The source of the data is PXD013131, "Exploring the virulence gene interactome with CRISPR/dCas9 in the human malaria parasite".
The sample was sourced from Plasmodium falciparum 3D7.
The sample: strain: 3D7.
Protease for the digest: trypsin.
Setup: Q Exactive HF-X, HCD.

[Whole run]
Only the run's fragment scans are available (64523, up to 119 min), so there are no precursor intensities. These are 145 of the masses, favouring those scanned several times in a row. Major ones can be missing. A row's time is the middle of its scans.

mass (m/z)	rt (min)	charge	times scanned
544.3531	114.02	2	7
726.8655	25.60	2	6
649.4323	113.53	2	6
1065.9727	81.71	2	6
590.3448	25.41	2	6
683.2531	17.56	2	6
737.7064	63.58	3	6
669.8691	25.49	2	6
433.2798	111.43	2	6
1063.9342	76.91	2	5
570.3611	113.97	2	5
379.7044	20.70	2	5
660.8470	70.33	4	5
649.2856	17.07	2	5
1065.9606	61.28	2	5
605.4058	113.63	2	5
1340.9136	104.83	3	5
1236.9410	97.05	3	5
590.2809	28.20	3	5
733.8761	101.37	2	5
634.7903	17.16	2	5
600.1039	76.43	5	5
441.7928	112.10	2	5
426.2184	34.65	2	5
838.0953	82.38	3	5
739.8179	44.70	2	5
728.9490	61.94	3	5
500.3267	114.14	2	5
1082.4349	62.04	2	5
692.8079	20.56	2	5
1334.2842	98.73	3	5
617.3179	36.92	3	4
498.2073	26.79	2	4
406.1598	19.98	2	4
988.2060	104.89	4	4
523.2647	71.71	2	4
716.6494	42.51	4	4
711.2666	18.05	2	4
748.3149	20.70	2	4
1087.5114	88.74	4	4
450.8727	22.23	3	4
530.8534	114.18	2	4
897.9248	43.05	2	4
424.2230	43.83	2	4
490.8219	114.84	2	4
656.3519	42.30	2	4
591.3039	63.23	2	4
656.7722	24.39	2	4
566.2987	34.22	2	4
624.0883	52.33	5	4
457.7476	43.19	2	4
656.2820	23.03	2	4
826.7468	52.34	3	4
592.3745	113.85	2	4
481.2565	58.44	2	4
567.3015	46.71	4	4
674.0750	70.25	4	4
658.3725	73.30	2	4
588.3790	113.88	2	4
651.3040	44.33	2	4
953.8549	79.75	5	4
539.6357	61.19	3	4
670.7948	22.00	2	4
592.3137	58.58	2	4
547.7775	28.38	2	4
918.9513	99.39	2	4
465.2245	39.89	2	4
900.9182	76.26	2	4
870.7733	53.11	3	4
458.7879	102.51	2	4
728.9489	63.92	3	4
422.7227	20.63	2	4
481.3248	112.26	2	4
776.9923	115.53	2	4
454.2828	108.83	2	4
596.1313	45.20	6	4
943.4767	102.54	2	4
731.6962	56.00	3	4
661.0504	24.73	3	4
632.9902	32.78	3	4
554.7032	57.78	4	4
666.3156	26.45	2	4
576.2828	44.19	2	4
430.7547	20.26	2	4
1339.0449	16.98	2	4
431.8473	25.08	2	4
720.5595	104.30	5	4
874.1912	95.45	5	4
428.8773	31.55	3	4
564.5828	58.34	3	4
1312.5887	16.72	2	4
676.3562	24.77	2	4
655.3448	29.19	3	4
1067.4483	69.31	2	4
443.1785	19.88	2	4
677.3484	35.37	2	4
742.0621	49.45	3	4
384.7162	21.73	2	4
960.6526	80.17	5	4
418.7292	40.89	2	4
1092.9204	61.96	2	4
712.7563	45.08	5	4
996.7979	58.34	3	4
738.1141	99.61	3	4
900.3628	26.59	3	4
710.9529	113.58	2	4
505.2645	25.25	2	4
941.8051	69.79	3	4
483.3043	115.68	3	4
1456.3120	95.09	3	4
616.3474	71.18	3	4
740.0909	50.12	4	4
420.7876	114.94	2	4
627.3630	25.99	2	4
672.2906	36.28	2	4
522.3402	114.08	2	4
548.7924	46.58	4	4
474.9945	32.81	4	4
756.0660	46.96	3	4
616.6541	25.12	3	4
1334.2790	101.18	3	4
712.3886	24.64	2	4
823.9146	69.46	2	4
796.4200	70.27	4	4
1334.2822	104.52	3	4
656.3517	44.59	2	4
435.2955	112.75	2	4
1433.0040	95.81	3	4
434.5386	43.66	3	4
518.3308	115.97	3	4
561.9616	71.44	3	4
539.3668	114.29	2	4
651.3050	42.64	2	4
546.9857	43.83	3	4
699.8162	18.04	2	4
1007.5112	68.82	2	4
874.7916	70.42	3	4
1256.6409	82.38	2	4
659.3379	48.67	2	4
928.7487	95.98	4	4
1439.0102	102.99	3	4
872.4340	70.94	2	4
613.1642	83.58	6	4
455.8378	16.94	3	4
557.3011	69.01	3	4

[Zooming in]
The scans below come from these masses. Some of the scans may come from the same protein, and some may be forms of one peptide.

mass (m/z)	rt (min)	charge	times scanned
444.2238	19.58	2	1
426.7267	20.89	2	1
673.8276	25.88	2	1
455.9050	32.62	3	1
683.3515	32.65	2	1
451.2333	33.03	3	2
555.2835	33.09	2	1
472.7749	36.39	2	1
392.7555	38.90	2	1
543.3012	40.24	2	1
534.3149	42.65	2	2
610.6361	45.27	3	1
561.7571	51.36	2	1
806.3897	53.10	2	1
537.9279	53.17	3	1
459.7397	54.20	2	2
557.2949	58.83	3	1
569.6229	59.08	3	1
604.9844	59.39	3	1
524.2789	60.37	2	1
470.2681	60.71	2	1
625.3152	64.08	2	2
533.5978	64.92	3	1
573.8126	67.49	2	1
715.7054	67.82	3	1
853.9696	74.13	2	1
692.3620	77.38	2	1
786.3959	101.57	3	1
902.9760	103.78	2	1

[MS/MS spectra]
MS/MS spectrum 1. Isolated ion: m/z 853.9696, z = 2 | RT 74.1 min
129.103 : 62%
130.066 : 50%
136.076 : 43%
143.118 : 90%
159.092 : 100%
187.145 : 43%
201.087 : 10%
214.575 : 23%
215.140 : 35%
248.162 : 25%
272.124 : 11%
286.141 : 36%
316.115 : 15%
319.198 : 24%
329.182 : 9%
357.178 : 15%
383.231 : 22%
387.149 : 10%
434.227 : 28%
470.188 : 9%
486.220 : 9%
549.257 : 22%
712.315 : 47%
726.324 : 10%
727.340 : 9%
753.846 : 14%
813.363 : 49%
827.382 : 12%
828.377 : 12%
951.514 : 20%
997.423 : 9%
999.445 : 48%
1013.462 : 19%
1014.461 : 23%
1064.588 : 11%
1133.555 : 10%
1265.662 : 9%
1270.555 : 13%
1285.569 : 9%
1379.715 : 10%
Best hit: TIINSNITDTNFLIK (confidence 0.90)
Ion assignments:
- y8, 951.514
- y9, 1064.588
- y11, 1265.662
- y12, 1379.715
- b2, 215.140
- y1-H2O, 129.103
- a2, 187.145

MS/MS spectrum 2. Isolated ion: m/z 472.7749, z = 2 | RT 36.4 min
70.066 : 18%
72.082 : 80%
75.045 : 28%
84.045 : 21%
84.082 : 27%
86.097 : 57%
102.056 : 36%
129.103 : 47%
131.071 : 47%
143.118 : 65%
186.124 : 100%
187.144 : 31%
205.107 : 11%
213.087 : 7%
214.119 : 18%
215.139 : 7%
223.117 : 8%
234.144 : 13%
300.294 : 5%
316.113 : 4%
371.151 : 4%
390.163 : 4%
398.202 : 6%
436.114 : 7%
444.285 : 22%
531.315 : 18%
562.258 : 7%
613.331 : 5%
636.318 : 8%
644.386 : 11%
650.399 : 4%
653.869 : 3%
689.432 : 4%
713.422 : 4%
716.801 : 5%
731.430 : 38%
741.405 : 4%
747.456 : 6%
Best hit: NVSISPISK (confidence 0.99)
Ion assignments:
- y2, 234.144
- y4, 444.285
- y5, 531.315
- y7, 731.430
- b2, 214.119
- y1-H2O, 129.103
- y7-H2O, 713.422
- a2, 186.124
- imm(P), 70.066
- imm(V), 72.082
- imm(K-NH3), 84.082
- imm(L/I), 86.097

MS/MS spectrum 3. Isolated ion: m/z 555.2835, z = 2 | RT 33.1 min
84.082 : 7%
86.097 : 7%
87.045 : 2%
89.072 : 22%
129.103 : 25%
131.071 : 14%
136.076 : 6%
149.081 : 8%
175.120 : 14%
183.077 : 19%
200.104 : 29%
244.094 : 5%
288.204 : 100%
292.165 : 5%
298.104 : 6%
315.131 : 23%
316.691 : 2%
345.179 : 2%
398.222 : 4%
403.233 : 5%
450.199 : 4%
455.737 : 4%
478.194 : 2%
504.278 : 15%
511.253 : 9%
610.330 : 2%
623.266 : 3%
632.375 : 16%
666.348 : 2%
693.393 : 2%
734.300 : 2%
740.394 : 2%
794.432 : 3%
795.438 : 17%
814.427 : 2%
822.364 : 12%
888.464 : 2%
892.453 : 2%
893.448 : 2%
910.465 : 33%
Best hit: AQDYKTDLR (confidence 0.99)
Ion assignments:
- y1, 175.120
- y2, 288.204
- y3, 403.233
- y4, 504.278
- y5, 632.375
- y5 2+, 316.691
- y6, 795.438
- y6 2+, 398.222
- y7, 910.465
- y7 2+, 455.737
- b2, 200.104
- b3, 315.131
- b4, 478.194
- b7, 822.364
- y7-H2O, 892.453
- y8-NH3 2+, 511.253
- b2-NH3, 183.077
- b3-NH3, 298.104
- a4, 450.199
- int QD, 244.094
- int YK, 292.165
- int KTD, 345.179
- imm(K-NH3), 84.082
- imm(L/I), 86.097
- imm(Y), 136.076

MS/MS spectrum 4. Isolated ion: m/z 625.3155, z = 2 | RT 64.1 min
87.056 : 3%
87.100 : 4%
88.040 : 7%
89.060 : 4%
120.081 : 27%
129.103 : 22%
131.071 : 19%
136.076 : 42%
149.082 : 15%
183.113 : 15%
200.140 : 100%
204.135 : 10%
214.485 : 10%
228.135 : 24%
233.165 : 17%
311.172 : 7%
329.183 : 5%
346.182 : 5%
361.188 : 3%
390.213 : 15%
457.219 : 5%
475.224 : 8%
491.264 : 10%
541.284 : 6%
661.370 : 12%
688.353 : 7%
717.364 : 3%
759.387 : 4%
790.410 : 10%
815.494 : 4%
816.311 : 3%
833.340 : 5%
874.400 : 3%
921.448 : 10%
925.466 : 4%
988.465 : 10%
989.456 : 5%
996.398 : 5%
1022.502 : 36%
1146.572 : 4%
Best hit: NITMEGLTWGK (confidence 0.99)
Ion assignments:
- y2, 204.135
- y3, 390.213
- y4, 491.264
- y6, 661.370
- y7, 790.410
- y8, 921.448
- y9, 1022.502
- b2, 228.135
- b3, 329.183
- y1-H2O, 129.103
- b3-H2O, 311.172
- a1, 87.056
- a2, 200.140
- int ITM, 346.182
- int ITME, 475.224

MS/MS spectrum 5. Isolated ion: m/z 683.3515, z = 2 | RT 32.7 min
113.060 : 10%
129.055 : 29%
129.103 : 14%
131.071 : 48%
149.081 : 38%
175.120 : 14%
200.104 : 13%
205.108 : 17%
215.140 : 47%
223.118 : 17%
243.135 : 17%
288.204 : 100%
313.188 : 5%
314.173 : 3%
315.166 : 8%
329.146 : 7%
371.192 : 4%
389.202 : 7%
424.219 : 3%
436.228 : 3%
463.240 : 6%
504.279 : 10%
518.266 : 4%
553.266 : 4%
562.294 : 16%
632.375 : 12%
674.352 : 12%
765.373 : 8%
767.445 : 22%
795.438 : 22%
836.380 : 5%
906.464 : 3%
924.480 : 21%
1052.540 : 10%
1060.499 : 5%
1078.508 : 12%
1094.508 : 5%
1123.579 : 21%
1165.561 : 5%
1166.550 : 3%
Best hit: EIAQEYKTDLR (confidence 0.99)
Ion assignments:
- y1, 175.120
- y2, 288.204
- y4, 504.279
- y5, 632.375
- y6, 795.438
- y7, 924.480
- y8, 1052.540
- y9, 1123.579
- y9 2+, 562.294
- b2, 243.135
- b3, 314.173
- b9, 1078.508
- y7-H2O, 906.464
- y8-NH3 2+, 518.266
- b4-H2O, 424.219
- b5-H2O, 553.266
- b9-H2O, 1060.499
- a2, 215.140
- parent-H2O 2+, 674.352
- int AQ, 200.104
- int IAQ, 313.188
- int AQE, 329.146

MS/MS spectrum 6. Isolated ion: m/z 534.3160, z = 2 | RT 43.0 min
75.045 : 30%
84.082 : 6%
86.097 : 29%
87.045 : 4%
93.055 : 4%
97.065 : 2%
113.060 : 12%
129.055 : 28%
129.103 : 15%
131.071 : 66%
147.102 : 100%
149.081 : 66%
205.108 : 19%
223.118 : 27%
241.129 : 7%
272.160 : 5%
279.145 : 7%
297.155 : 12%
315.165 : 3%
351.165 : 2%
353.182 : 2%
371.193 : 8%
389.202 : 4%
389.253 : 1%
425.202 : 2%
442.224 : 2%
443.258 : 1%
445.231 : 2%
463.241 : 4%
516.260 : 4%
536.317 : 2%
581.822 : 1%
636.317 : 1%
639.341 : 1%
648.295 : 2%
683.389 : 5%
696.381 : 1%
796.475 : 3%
Best hit: SALIFFNKK (confidence 0.90)
Ion assignments:
- y3, 389.253
- y4, 536.317
- y5, 683.389
- y6, 796.475
- b3, 272.160
- y1-H2O, 129.103
- imm(K-NH3), 84.082
- imm(L/I), 86.097

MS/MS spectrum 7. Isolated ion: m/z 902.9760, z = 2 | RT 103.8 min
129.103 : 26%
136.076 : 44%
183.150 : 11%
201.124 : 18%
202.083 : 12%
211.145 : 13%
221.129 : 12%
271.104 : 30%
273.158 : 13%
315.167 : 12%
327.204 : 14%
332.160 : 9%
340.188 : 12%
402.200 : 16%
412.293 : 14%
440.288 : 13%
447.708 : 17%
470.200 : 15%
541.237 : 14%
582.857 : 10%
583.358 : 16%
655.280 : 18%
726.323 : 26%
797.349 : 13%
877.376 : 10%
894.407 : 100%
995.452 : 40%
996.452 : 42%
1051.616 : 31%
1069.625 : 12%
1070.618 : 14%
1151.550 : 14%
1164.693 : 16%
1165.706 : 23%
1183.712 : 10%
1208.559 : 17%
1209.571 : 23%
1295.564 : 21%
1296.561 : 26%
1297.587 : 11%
Best hit: no peptide assigned

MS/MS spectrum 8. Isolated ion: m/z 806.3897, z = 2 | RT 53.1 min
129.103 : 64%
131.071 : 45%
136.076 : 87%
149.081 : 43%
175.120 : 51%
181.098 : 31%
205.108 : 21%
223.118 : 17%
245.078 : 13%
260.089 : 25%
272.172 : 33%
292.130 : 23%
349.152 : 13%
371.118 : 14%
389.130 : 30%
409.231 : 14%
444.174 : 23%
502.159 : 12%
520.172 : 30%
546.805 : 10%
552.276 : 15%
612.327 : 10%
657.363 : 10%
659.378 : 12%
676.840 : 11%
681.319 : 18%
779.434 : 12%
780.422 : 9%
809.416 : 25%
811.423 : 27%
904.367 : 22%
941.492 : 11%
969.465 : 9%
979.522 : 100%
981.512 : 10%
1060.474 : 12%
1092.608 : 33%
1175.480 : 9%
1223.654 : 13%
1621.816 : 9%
Best hit: SGDEMIGLKEYVDR (confidence 0.99)
Ion assignments:
- y1, 175.120
- y4, 552.276
- y5, 681.319
- y6, 809.416
- y8, 979.522
- y9, 1092.608
- y9 2+, 546.805
- y10, 1223.654
- y10 2+, 612.327
- y11 2+, 676.840
- b3, 260.089
- b4, 389.130
- b5, 520.172
- b4-H2O, 371.118
- b5-H2O, 502.159
- int DE, 245.078
- imm(Y), 136.076

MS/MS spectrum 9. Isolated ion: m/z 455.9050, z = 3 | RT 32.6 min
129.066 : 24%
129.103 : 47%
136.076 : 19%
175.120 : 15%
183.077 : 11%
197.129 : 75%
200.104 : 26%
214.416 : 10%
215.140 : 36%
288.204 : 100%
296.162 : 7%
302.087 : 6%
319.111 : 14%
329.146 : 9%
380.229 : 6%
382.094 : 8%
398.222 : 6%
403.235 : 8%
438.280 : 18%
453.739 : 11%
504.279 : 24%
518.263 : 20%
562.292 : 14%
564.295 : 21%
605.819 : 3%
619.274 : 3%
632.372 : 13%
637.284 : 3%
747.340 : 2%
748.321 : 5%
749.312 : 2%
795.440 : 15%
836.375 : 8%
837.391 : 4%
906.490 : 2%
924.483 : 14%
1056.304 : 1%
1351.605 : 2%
The same neutral mass as scan 5, in a different charge state and at about the same time. Shared peaks include that scan's y1, y2, y4, y5, y6, y7 and y9 2+.
Best hit: EIAQEYKTDLR (confidence 0.99)
Ion assignments:
- y1, 175.120
- y2, 288.204
- y3, 403.235
- y4, 504.279
- y5, 632.372
- y6, 795.440
- y6 2+, 398.222
- y7, 924.483
- y9 2+, 562.292
- y7-H2O 2+, 453.739
- y8-NH3 2+, 518.263
- b3-H2O, 296.162
- a2, 215.140
- int AQ, 200.104
- int AQE, 329.146
- imm(Y), 136.076

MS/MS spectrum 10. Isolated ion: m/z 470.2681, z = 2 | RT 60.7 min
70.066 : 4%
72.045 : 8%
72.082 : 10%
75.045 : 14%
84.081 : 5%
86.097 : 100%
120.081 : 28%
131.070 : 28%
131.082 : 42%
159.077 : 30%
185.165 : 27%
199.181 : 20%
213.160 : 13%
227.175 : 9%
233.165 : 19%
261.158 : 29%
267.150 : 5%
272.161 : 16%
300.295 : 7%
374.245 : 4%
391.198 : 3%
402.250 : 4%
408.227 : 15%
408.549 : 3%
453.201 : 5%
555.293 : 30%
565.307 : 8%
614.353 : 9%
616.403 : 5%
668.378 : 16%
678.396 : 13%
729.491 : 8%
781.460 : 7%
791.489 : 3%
Relative to scan 6, the neutral mass is about 128.10 Da lighter. Recurring here: scan 6's b3. Moved by the same mass: that scan's y3 to 261.158 (y2 here), y4 to 408.227 (y3 here), y5 to 555.293 (y4 here), y6 to 668.378 (y5 here).
Best hit: SALIFFNK (confidence 0.99)
Ion assignments:
- y2, 261.158
- y3, 408.227
- y4, 555.293
- y5, 668.378
- y6, 781.460
- b2, 159.077
- b3, 272.161
- y3-NH3, 391.198
- a2, 131.082
- int LI-CO, 199.181
- int LI, 227.175
- int LIF, 374.245
- imm(K-NH3), 84.081
- imm(L/I), 86.097
- imm(F), 120.081

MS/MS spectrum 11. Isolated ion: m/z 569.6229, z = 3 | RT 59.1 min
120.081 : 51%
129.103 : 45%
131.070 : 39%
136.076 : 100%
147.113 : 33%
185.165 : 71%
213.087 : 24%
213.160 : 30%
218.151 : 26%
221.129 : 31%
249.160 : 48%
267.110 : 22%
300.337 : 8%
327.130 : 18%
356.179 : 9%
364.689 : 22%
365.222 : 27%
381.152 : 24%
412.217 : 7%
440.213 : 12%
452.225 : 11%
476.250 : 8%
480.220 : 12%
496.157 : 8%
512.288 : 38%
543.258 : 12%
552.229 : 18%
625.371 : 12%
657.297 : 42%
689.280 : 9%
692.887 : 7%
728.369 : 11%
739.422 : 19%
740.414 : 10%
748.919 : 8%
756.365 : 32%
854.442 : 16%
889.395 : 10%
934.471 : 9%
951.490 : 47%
Best hit: YIEHNVPDNLFFAK (confidence 0.99)
Ion assignments:
- y1, 147.113
- y2, 218.151
- y3, 365.222
- y4, 512.288
- y5, 625.371
- y6, 739.422
- y7, 854.442
- y8, 951.490
- y8 2+, 476.250
- b4, 543.258
- b5, 657.297
- b6, 756.365
- y1-H2O, 129.103
- y8-NH3, 934.471
- a2, 249.160
- a6, 728.369
- int PD, 213.087
- int EH, 267.110
- int PDN, 327.130
- int EHN, 381.152
- int PDNL, 440.213
- int EHNV, 480.220
- imm(F), 120.081
- imm(Y), 136.076

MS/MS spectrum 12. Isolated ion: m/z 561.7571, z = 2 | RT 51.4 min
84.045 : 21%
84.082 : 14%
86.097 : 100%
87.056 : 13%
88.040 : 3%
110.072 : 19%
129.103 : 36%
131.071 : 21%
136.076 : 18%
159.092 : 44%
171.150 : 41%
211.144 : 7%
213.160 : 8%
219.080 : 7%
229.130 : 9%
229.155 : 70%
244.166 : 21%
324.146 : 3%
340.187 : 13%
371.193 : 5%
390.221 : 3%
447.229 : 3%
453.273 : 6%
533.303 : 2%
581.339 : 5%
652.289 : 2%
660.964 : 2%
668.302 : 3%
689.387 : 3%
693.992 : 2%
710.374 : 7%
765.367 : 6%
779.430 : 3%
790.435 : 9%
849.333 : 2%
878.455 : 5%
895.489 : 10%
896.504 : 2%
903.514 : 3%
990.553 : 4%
Best hit: unknown

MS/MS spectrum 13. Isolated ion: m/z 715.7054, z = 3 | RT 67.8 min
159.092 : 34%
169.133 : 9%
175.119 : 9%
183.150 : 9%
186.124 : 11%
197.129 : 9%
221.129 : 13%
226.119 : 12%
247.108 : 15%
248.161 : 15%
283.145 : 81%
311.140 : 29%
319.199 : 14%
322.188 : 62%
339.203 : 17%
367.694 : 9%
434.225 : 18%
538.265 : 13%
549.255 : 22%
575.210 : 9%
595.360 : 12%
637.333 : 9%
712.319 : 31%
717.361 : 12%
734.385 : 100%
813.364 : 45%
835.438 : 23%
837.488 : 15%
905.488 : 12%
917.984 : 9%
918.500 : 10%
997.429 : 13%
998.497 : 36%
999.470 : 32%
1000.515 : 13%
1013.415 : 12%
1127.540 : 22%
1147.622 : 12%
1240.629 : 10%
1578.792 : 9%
Best hit: FYAGKPLQIEYTPVTDFR (confidence 0.99)
Ion assignments:
- y1, 175.119
- y2, 322.188
- y4, 538.265
- y5, 637.333
- y6, 734.385
- y6 2+, 367.694
- y7, 835.438
- y8, 998.497
- y9, 1127.540
- y10, 1240.629
- y16 2+, 917.984
- b2, 311.140
- b8, 905.488
- b10, 1147.622
- y6-NH3, 717.361
- a2, 283.145
- int PV-CO, 169.133
- int GK, 186.124
- int PV, 197.129
- int PLQ, 339.203

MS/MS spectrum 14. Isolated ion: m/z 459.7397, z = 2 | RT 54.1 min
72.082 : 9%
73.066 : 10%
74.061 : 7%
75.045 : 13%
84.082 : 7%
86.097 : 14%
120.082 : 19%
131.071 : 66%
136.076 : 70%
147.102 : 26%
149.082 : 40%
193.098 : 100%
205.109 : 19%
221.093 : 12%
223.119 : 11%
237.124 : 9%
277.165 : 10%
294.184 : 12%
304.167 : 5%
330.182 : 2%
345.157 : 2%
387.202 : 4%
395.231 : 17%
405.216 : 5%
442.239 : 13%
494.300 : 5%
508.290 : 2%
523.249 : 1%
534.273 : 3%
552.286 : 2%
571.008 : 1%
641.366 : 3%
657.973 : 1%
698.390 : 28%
Best hit: GYGFVTFK (confidence 0.99)
Ion assignments:
- y2, 294.184
- y3, 395.231
- y4, 494.300
- y5, 641.366
- y6, 698.390
- b2, 221.093
- a2, 193.098
- int GFV, 304.167
- int GFVT, 405.216
- imm(V), 72.082
- imm(T), 74.061
- imm(K-NH3), 84.082
- imm(F), 120.082
- imm(Y), 136.076

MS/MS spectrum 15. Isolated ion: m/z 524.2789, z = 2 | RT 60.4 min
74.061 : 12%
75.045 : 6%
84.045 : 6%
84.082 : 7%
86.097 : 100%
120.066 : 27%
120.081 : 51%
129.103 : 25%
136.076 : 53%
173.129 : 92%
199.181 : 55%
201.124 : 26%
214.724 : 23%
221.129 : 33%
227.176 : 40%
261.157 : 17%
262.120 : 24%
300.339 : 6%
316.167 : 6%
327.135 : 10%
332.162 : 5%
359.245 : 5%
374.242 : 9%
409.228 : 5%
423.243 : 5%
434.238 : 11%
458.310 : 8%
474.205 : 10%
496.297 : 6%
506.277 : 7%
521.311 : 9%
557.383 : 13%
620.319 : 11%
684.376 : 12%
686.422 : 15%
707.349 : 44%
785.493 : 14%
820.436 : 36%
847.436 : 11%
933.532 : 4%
Best hit: SLYYFLNK (confidence 0.99)
Ion assignments:
- y2, 261.157
- y3, 374.242
- y4, 521.311
- y5, 684.376
- y6, 847.436
- b2, 201.124
- y1-H2O, 129.103
- a2, 173.129
- int YY, 327.135
- int YYF, 474.205
- imm(K-NH3), 84.082
- imm(L/I), 86.097
- imm(F), 120.081
- imm(Y), 136.076

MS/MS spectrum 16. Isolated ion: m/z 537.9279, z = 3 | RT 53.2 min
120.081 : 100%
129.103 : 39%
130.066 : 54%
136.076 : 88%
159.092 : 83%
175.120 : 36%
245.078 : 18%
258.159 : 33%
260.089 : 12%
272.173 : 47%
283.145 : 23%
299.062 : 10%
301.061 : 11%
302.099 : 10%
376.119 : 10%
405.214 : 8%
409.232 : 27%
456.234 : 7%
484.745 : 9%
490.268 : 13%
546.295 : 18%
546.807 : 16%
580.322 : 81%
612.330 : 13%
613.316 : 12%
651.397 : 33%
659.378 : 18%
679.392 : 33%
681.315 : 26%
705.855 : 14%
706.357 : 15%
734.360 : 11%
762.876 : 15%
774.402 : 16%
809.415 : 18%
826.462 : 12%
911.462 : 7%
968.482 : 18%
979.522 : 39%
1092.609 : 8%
The same neutral mass as scan 8, at another charge and at about the same time. The peaks in common include scan 8's b3, y1, y5, y6, y8, y9, y9 2+ and y10 2+.
Best hit: SGDEMIGLKEYVDR (confidence 0.99)
Ion assignments:
- y1, 175.120
- y5, 681.315
- y6, 809.415
- y6 2+, 405.214
- y8, 979.522
- y8 2+, 490.268
- y9, 1092.609
- y9 2+, 546.807
- y10 2+, 612.330
- y12 2+, 734.360
- y13 2+, 762.876
- b3, 260.089
- int GDE, 302.099
- int DEM, 376.119
- imm(Y), 136.076

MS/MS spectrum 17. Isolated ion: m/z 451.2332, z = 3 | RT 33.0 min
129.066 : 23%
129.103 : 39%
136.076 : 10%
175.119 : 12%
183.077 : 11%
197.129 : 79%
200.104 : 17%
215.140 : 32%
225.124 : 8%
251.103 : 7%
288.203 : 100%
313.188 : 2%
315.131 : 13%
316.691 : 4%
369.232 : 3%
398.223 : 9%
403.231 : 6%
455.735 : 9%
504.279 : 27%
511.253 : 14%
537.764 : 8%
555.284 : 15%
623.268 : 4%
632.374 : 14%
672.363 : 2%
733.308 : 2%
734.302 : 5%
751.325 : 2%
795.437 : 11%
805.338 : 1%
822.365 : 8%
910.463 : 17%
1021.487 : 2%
Against scan 3, the neutral mass is about 242.13 Da heavier. Recurring here: scan 3's y3, y4, y5, y5 2+, y6, y6 2+, y7 and y7 2+.
Best hit: EIAQDYKTDLR (confidence 0.99)
Ion assignments:
- y1, 175.119
- y2, 288.203
- y3, 403.231
- y4, 504.279
- y5, 632.374
- y5 2+, 316.691
- y6, 795.437
- y6 2+, 398.223
- y7, 910.463
- y7 2+, 455.735
- y9 2+, 555.284
- y8-NH3, 1021.487
- y8-NH3 2+, 511.253
- b2-H2O, 225.124
- a2, 215.140
- int AQ, 200.104
- int IAQ, 313.188
- int AQD, 315.131
- imm(Y), 136.076

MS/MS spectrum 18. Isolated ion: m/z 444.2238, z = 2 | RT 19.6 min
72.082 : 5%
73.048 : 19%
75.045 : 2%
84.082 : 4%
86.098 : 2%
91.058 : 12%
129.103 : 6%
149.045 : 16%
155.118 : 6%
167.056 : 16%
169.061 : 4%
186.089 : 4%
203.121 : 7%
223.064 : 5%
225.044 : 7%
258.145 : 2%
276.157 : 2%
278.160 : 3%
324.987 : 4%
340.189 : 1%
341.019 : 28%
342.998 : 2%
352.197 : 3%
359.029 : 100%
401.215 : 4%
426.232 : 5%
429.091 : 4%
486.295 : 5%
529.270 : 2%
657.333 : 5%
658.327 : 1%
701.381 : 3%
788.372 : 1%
Best hit: VMQQPER (confidence 0.90)
Ion assignments:
- y3, 401.215
- y4, 529.270
- y5, 657.333
- y6, 788.372
- a2, 203.121
- imm(V), 72.082

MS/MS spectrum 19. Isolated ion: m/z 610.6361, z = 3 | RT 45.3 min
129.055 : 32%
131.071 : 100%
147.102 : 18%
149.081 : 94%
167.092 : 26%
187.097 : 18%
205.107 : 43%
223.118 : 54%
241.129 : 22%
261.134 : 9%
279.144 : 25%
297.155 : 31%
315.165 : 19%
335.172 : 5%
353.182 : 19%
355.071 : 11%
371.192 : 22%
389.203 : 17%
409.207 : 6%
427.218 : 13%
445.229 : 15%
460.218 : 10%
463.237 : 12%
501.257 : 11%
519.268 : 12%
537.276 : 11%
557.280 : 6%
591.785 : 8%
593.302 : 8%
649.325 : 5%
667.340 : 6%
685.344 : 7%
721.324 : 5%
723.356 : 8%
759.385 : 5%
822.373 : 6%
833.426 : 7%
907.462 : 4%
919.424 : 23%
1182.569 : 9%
Best hit: INSSVFPSFQGGPHNNK (confidence 0.90)
Ion assignments:
- y7, 723.356
- y11, 1182.569
- y11 2+, 591.785
- b3, 315.165
- b5, 501.257
- b3-H2O, 297.155

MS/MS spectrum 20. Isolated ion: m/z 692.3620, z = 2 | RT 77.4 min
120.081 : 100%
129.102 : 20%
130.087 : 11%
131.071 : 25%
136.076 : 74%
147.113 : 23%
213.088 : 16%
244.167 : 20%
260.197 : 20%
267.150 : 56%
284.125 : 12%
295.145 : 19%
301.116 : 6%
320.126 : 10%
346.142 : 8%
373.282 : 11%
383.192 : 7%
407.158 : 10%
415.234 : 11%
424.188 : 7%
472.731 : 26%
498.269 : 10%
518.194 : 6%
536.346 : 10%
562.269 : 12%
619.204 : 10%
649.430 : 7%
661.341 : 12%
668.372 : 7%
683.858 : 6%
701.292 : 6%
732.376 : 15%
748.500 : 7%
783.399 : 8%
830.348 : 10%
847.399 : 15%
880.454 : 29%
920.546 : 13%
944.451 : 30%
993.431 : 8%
Best hit: QGDYGDVLYILK (confidence 0.99)
Ion assignments:
- y1, 147.113
- y2, 260.197
- y3, 373.282
- y4, 536.346
- y5, 649.430
- y6, 748.500
- y8, 920.546
- b3, 301.116
- y1-H2O, 129.102
- y1-NH3, 130.087
- b6-NH3, 619.204
- b9-H2O, 993.431
- imm(Y), 136.076

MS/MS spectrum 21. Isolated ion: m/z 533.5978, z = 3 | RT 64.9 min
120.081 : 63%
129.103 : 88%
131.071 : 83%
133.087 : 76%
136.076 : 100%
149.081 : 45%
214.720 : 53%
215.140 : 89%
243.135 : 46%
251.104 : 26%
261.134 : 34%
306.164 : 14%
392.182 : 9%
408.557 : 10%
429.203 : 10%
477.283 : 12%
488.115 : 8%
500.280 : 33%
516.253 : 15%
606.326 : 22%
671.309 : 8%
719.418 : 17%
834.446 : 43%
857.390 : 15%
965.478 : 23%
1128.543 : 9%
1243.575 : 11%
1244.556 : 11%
Best hit: LELDYMDIEAMKK (confidence 0.99)
Ion assignments:
- y4, 477.283
- y5, 606.326
- y6, 719.418
- y7, 834.446
- y8, 965.478
- y9, 1128.543
- y10, 1243.575
- b2, 243.135
- y1-H2O, 129.103
- a2, 215.140
- int LDY, 392.182
- imm(Y), 136.076

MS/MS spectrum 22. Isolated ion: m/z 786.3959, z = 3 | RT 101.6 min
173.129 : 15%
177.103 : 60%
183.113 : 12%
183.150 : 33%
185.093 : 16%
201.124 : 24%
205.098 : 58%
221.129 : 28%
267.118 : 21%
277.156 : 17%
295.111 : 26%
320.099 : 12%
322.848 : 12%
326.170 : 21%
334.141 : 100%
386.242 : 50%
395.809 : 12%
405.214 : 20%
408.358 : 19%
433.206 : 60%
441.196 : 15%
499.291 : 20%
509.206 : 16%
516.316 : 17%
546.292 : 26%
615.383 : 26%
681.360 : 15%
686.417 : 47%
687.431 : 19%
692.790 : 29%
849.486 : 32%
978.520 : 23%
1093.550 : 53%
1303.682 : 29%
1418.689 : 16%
Best hit: GFEVIYMVDPIDEYAVQQLK (confidence 0.99)
Ion assignments:
- y4, 516.316
- y5, 615.383
- y6, 686.417
- y7, 849.486
- y8, 978.520
- y9, 1093.550
- y11, 1303.682
- y12, 1418.689
- b2, 205.098
- b3, 334.141
- b4, 433.206
- b5, 546.292
- y4-NH3, 499.291
- a2, 177.103
- a4, 405.214
- int YM-CO, 267.118
- int IY, 277.156
- int YM, 295.111
- int DPI, 326.170
- int DPID, 441.196
- int YMVD, 509.206

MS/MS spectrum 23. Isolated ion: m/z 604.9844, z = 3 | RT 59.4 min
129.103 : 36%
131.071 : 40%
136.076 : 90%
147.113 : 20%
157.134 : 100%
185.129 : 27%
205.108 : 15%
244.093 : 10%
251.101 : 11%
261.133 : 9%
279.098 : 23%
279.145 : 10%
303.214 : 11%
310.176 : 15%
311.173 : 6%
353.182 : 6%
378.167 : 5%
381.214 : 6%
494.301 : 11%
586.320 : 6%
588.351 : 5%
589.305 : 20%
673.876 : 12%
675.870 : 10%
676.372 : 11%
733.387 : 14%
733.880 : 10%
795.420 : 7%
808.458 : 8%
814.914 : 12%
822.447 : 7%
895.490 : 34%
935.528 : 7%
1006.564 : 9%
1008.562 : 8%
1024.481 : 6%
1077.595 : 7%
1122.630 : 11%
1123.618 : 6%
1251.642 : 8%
Best hit: ALYDVENLSAKDIAYK (confidence 0.99)
Ion assignments:
- y1, 147.113
- y2, 310.176
- y3, 381.214
- y4, 494.301
- y7, 808.458
- y8, 895.490
- y10, 1122.630
- y12 2+, 675.870
- y13 2+, 733.387
- y14 2+, 814.914
- b2, 185.129
- y1-H2O, 129.103
- a2, 157.134
- int EN, 244.093
- int YD-CO, 251.101
- int YD, 279.098
- int YDV, 378.167
- imm(Y), 136.076
- y12 2+ iso1, 676.372

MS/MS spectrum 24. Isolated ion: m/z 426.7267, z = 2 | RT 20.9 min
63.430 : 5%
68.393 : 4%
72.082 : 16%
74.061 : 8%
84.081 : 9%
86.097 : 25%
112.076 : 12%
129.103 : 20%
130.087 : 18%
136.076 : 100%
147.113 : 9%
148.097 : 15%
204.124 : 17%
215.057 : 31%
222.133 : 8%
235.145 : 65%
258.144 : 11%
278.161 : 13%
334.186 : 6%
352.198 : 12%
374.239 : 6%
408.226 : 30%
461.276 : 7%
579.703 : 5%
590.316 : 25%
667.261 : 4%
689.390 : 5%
Best hit: YVESVQK (confidence 0.95)
Ion assignments:
- y1, 147.113
- y3, 374.239
- y4, 461.276
- y5, 590.316
- y6, 689.390
- y1-H2O, 129.103
- y1-NH3, 130.087
- y2-NH3, 258.144
- y4-H2O 2+, 222.133
- a2, 235.145
- imm(V), 72.082
- imm(K-NH3), 84.081
- imm(Y), 136.076

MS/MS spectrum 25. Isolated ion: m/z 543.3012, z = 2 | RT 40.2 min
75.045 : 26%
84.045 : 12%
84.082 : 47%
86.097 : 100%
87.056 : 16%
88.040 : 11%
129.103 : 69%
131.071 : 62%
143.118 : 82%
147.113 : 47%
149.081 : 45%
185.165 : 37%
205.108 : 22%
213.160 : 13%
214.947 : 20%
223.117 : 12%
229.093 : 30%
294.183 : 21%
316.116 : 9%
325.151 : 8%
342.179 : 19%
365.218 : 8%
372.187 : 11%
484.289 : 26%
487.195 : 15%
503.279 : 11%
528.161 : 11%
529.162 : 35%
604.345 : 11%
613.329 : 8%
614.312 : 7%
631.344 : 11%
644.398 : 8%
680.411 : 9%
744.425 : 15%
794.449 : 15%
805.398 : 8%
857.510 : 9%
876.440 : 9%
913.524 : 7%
Best hit: NNLIQLENK (confidence 0.99)
Ion assignments:
- y1, 147.113
- y4, 503.279
- y5, 631.344
- y6, 744.425
- y7, 857.510
- b2, 229.093
- b3, 342.179
- y1-H2O, 129.103
- y3-H2O, 372.187
- y5-H2O, 613.329
- y5-NH3, 614.312
- b3-NH3, 325.151
- a1, 87.056
- imm(E-H2O), 84.045
- imm(K-NH3), 84.082
- imm(L/I), 86.097

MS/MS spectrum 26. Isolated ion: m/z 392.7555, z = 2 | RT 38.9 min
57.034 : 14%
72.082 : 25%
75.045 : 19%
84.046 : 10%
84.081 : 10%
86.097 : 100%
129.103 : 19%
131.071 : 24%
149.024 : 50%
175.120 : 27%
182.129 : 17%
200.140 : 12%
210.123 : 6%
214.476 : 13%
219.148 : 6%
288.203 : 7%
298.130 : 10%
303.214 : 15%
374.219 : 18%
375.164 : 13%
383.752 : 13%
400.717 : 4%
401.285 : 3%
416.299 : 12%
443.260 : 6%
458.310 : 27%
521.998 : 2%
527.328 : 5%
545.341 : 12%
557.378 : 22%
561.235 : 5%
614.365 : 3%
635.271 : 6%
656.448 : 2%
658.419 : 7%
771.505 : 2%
Best hit: QVVGILR (confidence 0.99)
Ion assignments:
- y1, 175.120
- y2, 288.203
- y3, 401.285
- y4, 458.310
- y5, 557.378
- y6, 656.448
- b2-H2O, 210.123
- a2, 200.140
- parent-H2O 2+, 383.752
- imm(V), 72.082
- imm(Q-NH3), 84.046
- imm(L/I), 86.097

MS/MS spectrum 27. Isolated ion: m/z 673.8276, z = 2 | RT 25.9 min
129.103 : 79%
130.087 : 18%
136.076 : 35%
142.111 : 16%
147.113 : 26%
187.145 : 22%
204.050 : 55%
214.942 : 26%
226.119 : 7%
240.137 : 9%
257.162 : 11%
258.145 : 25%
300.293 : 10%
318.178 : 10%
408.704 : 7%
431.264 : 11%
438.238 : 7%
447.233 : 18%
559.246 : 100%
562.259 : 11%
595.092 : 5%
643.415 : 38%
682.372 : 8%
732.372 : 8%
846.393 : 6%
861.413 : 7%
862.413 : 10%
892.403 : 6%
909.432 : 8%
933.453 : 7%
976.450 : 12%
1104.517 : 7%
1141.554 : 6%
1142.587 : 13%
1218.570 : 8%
Best hit: KNQNFNYYQK (confidence 0.99)
Ion assignments:
- y1, 147.113
- y3, 438.238
- y6, 862.413
- y7, 976.450
- y8, 1104.517
- y9, 1218.570
- b7, 909.432
- y1-H2O, 129.103
- y1-NH3, 130.087
- y2-H2O, 257.162
- y2-NH3, 258.145
- b2-NH3, 226.119
- b7-NH3, 892.403
- imm(Y), 136.076

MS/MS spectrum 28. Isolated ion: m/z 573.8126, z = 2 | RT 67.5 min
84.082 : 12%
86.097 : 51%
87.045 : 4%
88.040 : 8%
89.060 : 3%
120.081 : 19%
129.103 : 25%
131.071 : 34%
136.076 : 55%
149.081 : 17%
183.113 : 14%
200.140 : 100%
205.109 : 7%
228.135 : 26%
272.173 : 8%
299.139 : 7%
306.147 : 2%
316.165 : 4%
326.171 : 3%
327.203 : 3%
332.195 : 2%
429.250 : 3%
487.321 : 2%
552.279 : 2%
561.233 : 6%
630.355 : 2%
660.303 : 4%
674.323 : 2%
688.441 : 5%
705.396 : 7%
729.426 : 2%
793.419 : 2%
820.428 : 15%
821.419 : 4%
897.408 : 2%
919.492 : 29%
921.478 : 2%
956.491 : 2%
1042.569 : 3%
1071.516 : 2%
Best hit: NIVDMSNLIK (confidence 0.90)
Ion assignments:
- y4, 487.321
- y6, 705.396
- y7, 820.428
- y8, 919.492
- b2, 228.135
- b3, 327.203
- b6, 660.303
- y1-H2O, 129.103
- a2, 200.140
- imm(K-NH3), 84.082
- imm(L/I), 86.097
- imm(D), 88.040

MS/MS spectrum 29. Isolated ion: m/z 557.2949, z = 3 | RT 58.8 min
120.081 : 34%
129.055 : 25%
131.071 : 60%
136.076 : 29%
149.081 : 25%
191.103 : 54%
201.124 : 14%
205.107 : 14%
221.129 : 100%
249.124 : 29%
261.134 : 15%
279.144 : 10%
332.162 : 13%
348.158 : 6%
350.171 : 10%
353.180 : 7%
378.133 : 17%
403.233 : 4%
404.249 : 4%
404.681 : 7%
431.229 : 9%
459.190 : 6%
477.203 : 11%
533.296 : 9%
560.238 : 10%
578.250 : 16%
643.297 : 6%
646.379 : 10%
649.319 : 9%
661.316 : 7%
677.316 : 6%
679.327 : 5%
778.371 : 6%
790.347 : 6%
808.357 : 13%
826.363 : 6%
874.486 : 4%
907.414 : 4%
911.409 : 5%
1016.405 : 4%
Best hit: YDKELFDLLEKEK (confidence 0.99)
Ion assignments:
- y3, 404.249
- y4, 533.296
- y5, 646.379
- y7, 874.486
- b5, 649.319
- b7, 911.409
- b6-H2O, 778.371
- imm(F), 120.081
- imm(Y), 136.076

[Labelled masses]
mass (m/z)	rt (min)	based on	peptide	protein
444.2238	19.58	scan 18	VMQQPER	RNA-binding protein musashi, putative (Q8I2Y5)
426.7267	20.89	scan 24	YVESVQK	RNA-binding protein musashi, putative (Q8I2Y5)
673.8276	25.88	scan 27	KNQNFNYYQK	RNA-binding protein musashi, putative (Q8I2Y5)
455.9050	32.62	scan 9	EIAQEYKTDLR	a variant or close relative of Histone H3 (C6KSV0)
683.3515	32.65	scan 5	EIAQEYKTDLR	a variant or close relative of Histone H3 (C6KSV0)
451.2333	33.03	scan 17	EIAQDYKTDLR	Histone H3 (C6KSV0)
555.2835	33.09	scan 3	AQDYKTDLR	Histone H3 (C6KSV0)
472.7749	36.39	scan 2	NVSISPISK	Uncharacterized protein (Q8IJR2)
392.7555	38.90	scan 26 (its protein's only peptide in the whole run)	QVVGILR	Small nuclear ribonucleoprotein G (Q8IB57) (rests on one peptide)
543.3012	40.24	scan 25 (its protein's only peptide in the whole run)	NNLIQLENK	Pre-mRNA-splicing factor CWC15, putative (Q8IBM8) (rests on one peptide)
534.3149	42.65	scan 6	SALIFFNKK	SHMT
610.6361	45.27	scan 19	INSSVFPSFQGGPHNNK	SHMT
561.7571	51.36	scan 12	no label	-
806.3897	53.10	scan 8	SGDEMIGLKEYVDR	Heat shock protein 90 (Q8IC05)
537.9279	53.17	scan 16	SGDEMIGLKEYVDR	Heat shock protein 90 (Q8IC05)
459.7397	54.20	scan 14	GYGFVTFK	RNA-binding protein musashi, putative (Q8I2Y5)
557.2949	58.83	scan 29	YDKELFDLLEKEK	SHMT
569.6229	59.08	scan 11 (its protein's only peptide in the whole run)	YIEHNVPDNLFFAK	UCH54 (rests on one peptide)
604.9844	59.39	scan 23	ALYDVENLSAKDIAYK	ATP-dependent protease subunit ClpQ (Q8I5B6)
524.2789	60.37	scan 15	SLYYFLNK	Uncharacterized protein (Q8IJR2)
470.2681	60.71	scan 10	SALIFFNK	SHMT
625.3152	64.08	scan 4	NITMEGLTWGK	Elongation factor 1-delta, putative (O97319)
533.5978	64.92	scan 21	LELDYMDIEAMKK	60S ribosomal protein L1, putative (Q8IL58)
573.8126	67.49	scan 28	NIVDMSNLIK	Ubiquitin-like protein, putative (Q8I2T2)
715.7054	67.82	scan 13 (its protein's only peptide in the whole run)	FYAGKPLQIEYTPVTDFR	Splicing factor U2AF small subunit, putative (Q8IIH4) (rests on one peptide)
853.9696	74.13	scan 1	TIINSNITDTNFLIK	Uncharacterized protein (Q8IJR2)
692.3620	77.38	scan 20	QGDYGDVLYILK	PKG
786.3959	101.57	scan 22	GFEVIYMVDPIDEYAVQQLK	Heat shock protein 90 (Q8IC05)
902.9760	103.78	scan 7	no label	-

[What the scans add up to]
- Scans 1, 2 and 15: 3 peptides of Uncharacterized protein (PF3D7_1013300, Q8IJR2). These scans cover residues 233-241, 252-259 and 549-563 of its 628 residues.
- Scans 3, 5, 9 and 17: 3 peptides of Histone H3 (PF3D7_0610400, C6KSV0) or of its close relatives.
- Scans 6, 10, 19 and 29: 4 peptides of Serine hydroxymethyltransferase (SHMT, Q8I566). These scans cover residues 10-22, 244-252 and 261-277 of its 442 residues.
- Scans 8, 16 and 22: 2 peptides of Heat shock protein 90 (PF3D7_0708400, Q8IC05). These scans cover residues 489-502 and 534-553 of its 745 residues.
- Scans 14, 18, 24 and 27: 4 peptides of RNA-binding protein musashi, putative (PF3D7_0916700, Q8I2Y5). These scans cover residues 182-196, 280-286 and 315-324 of its 388 residues.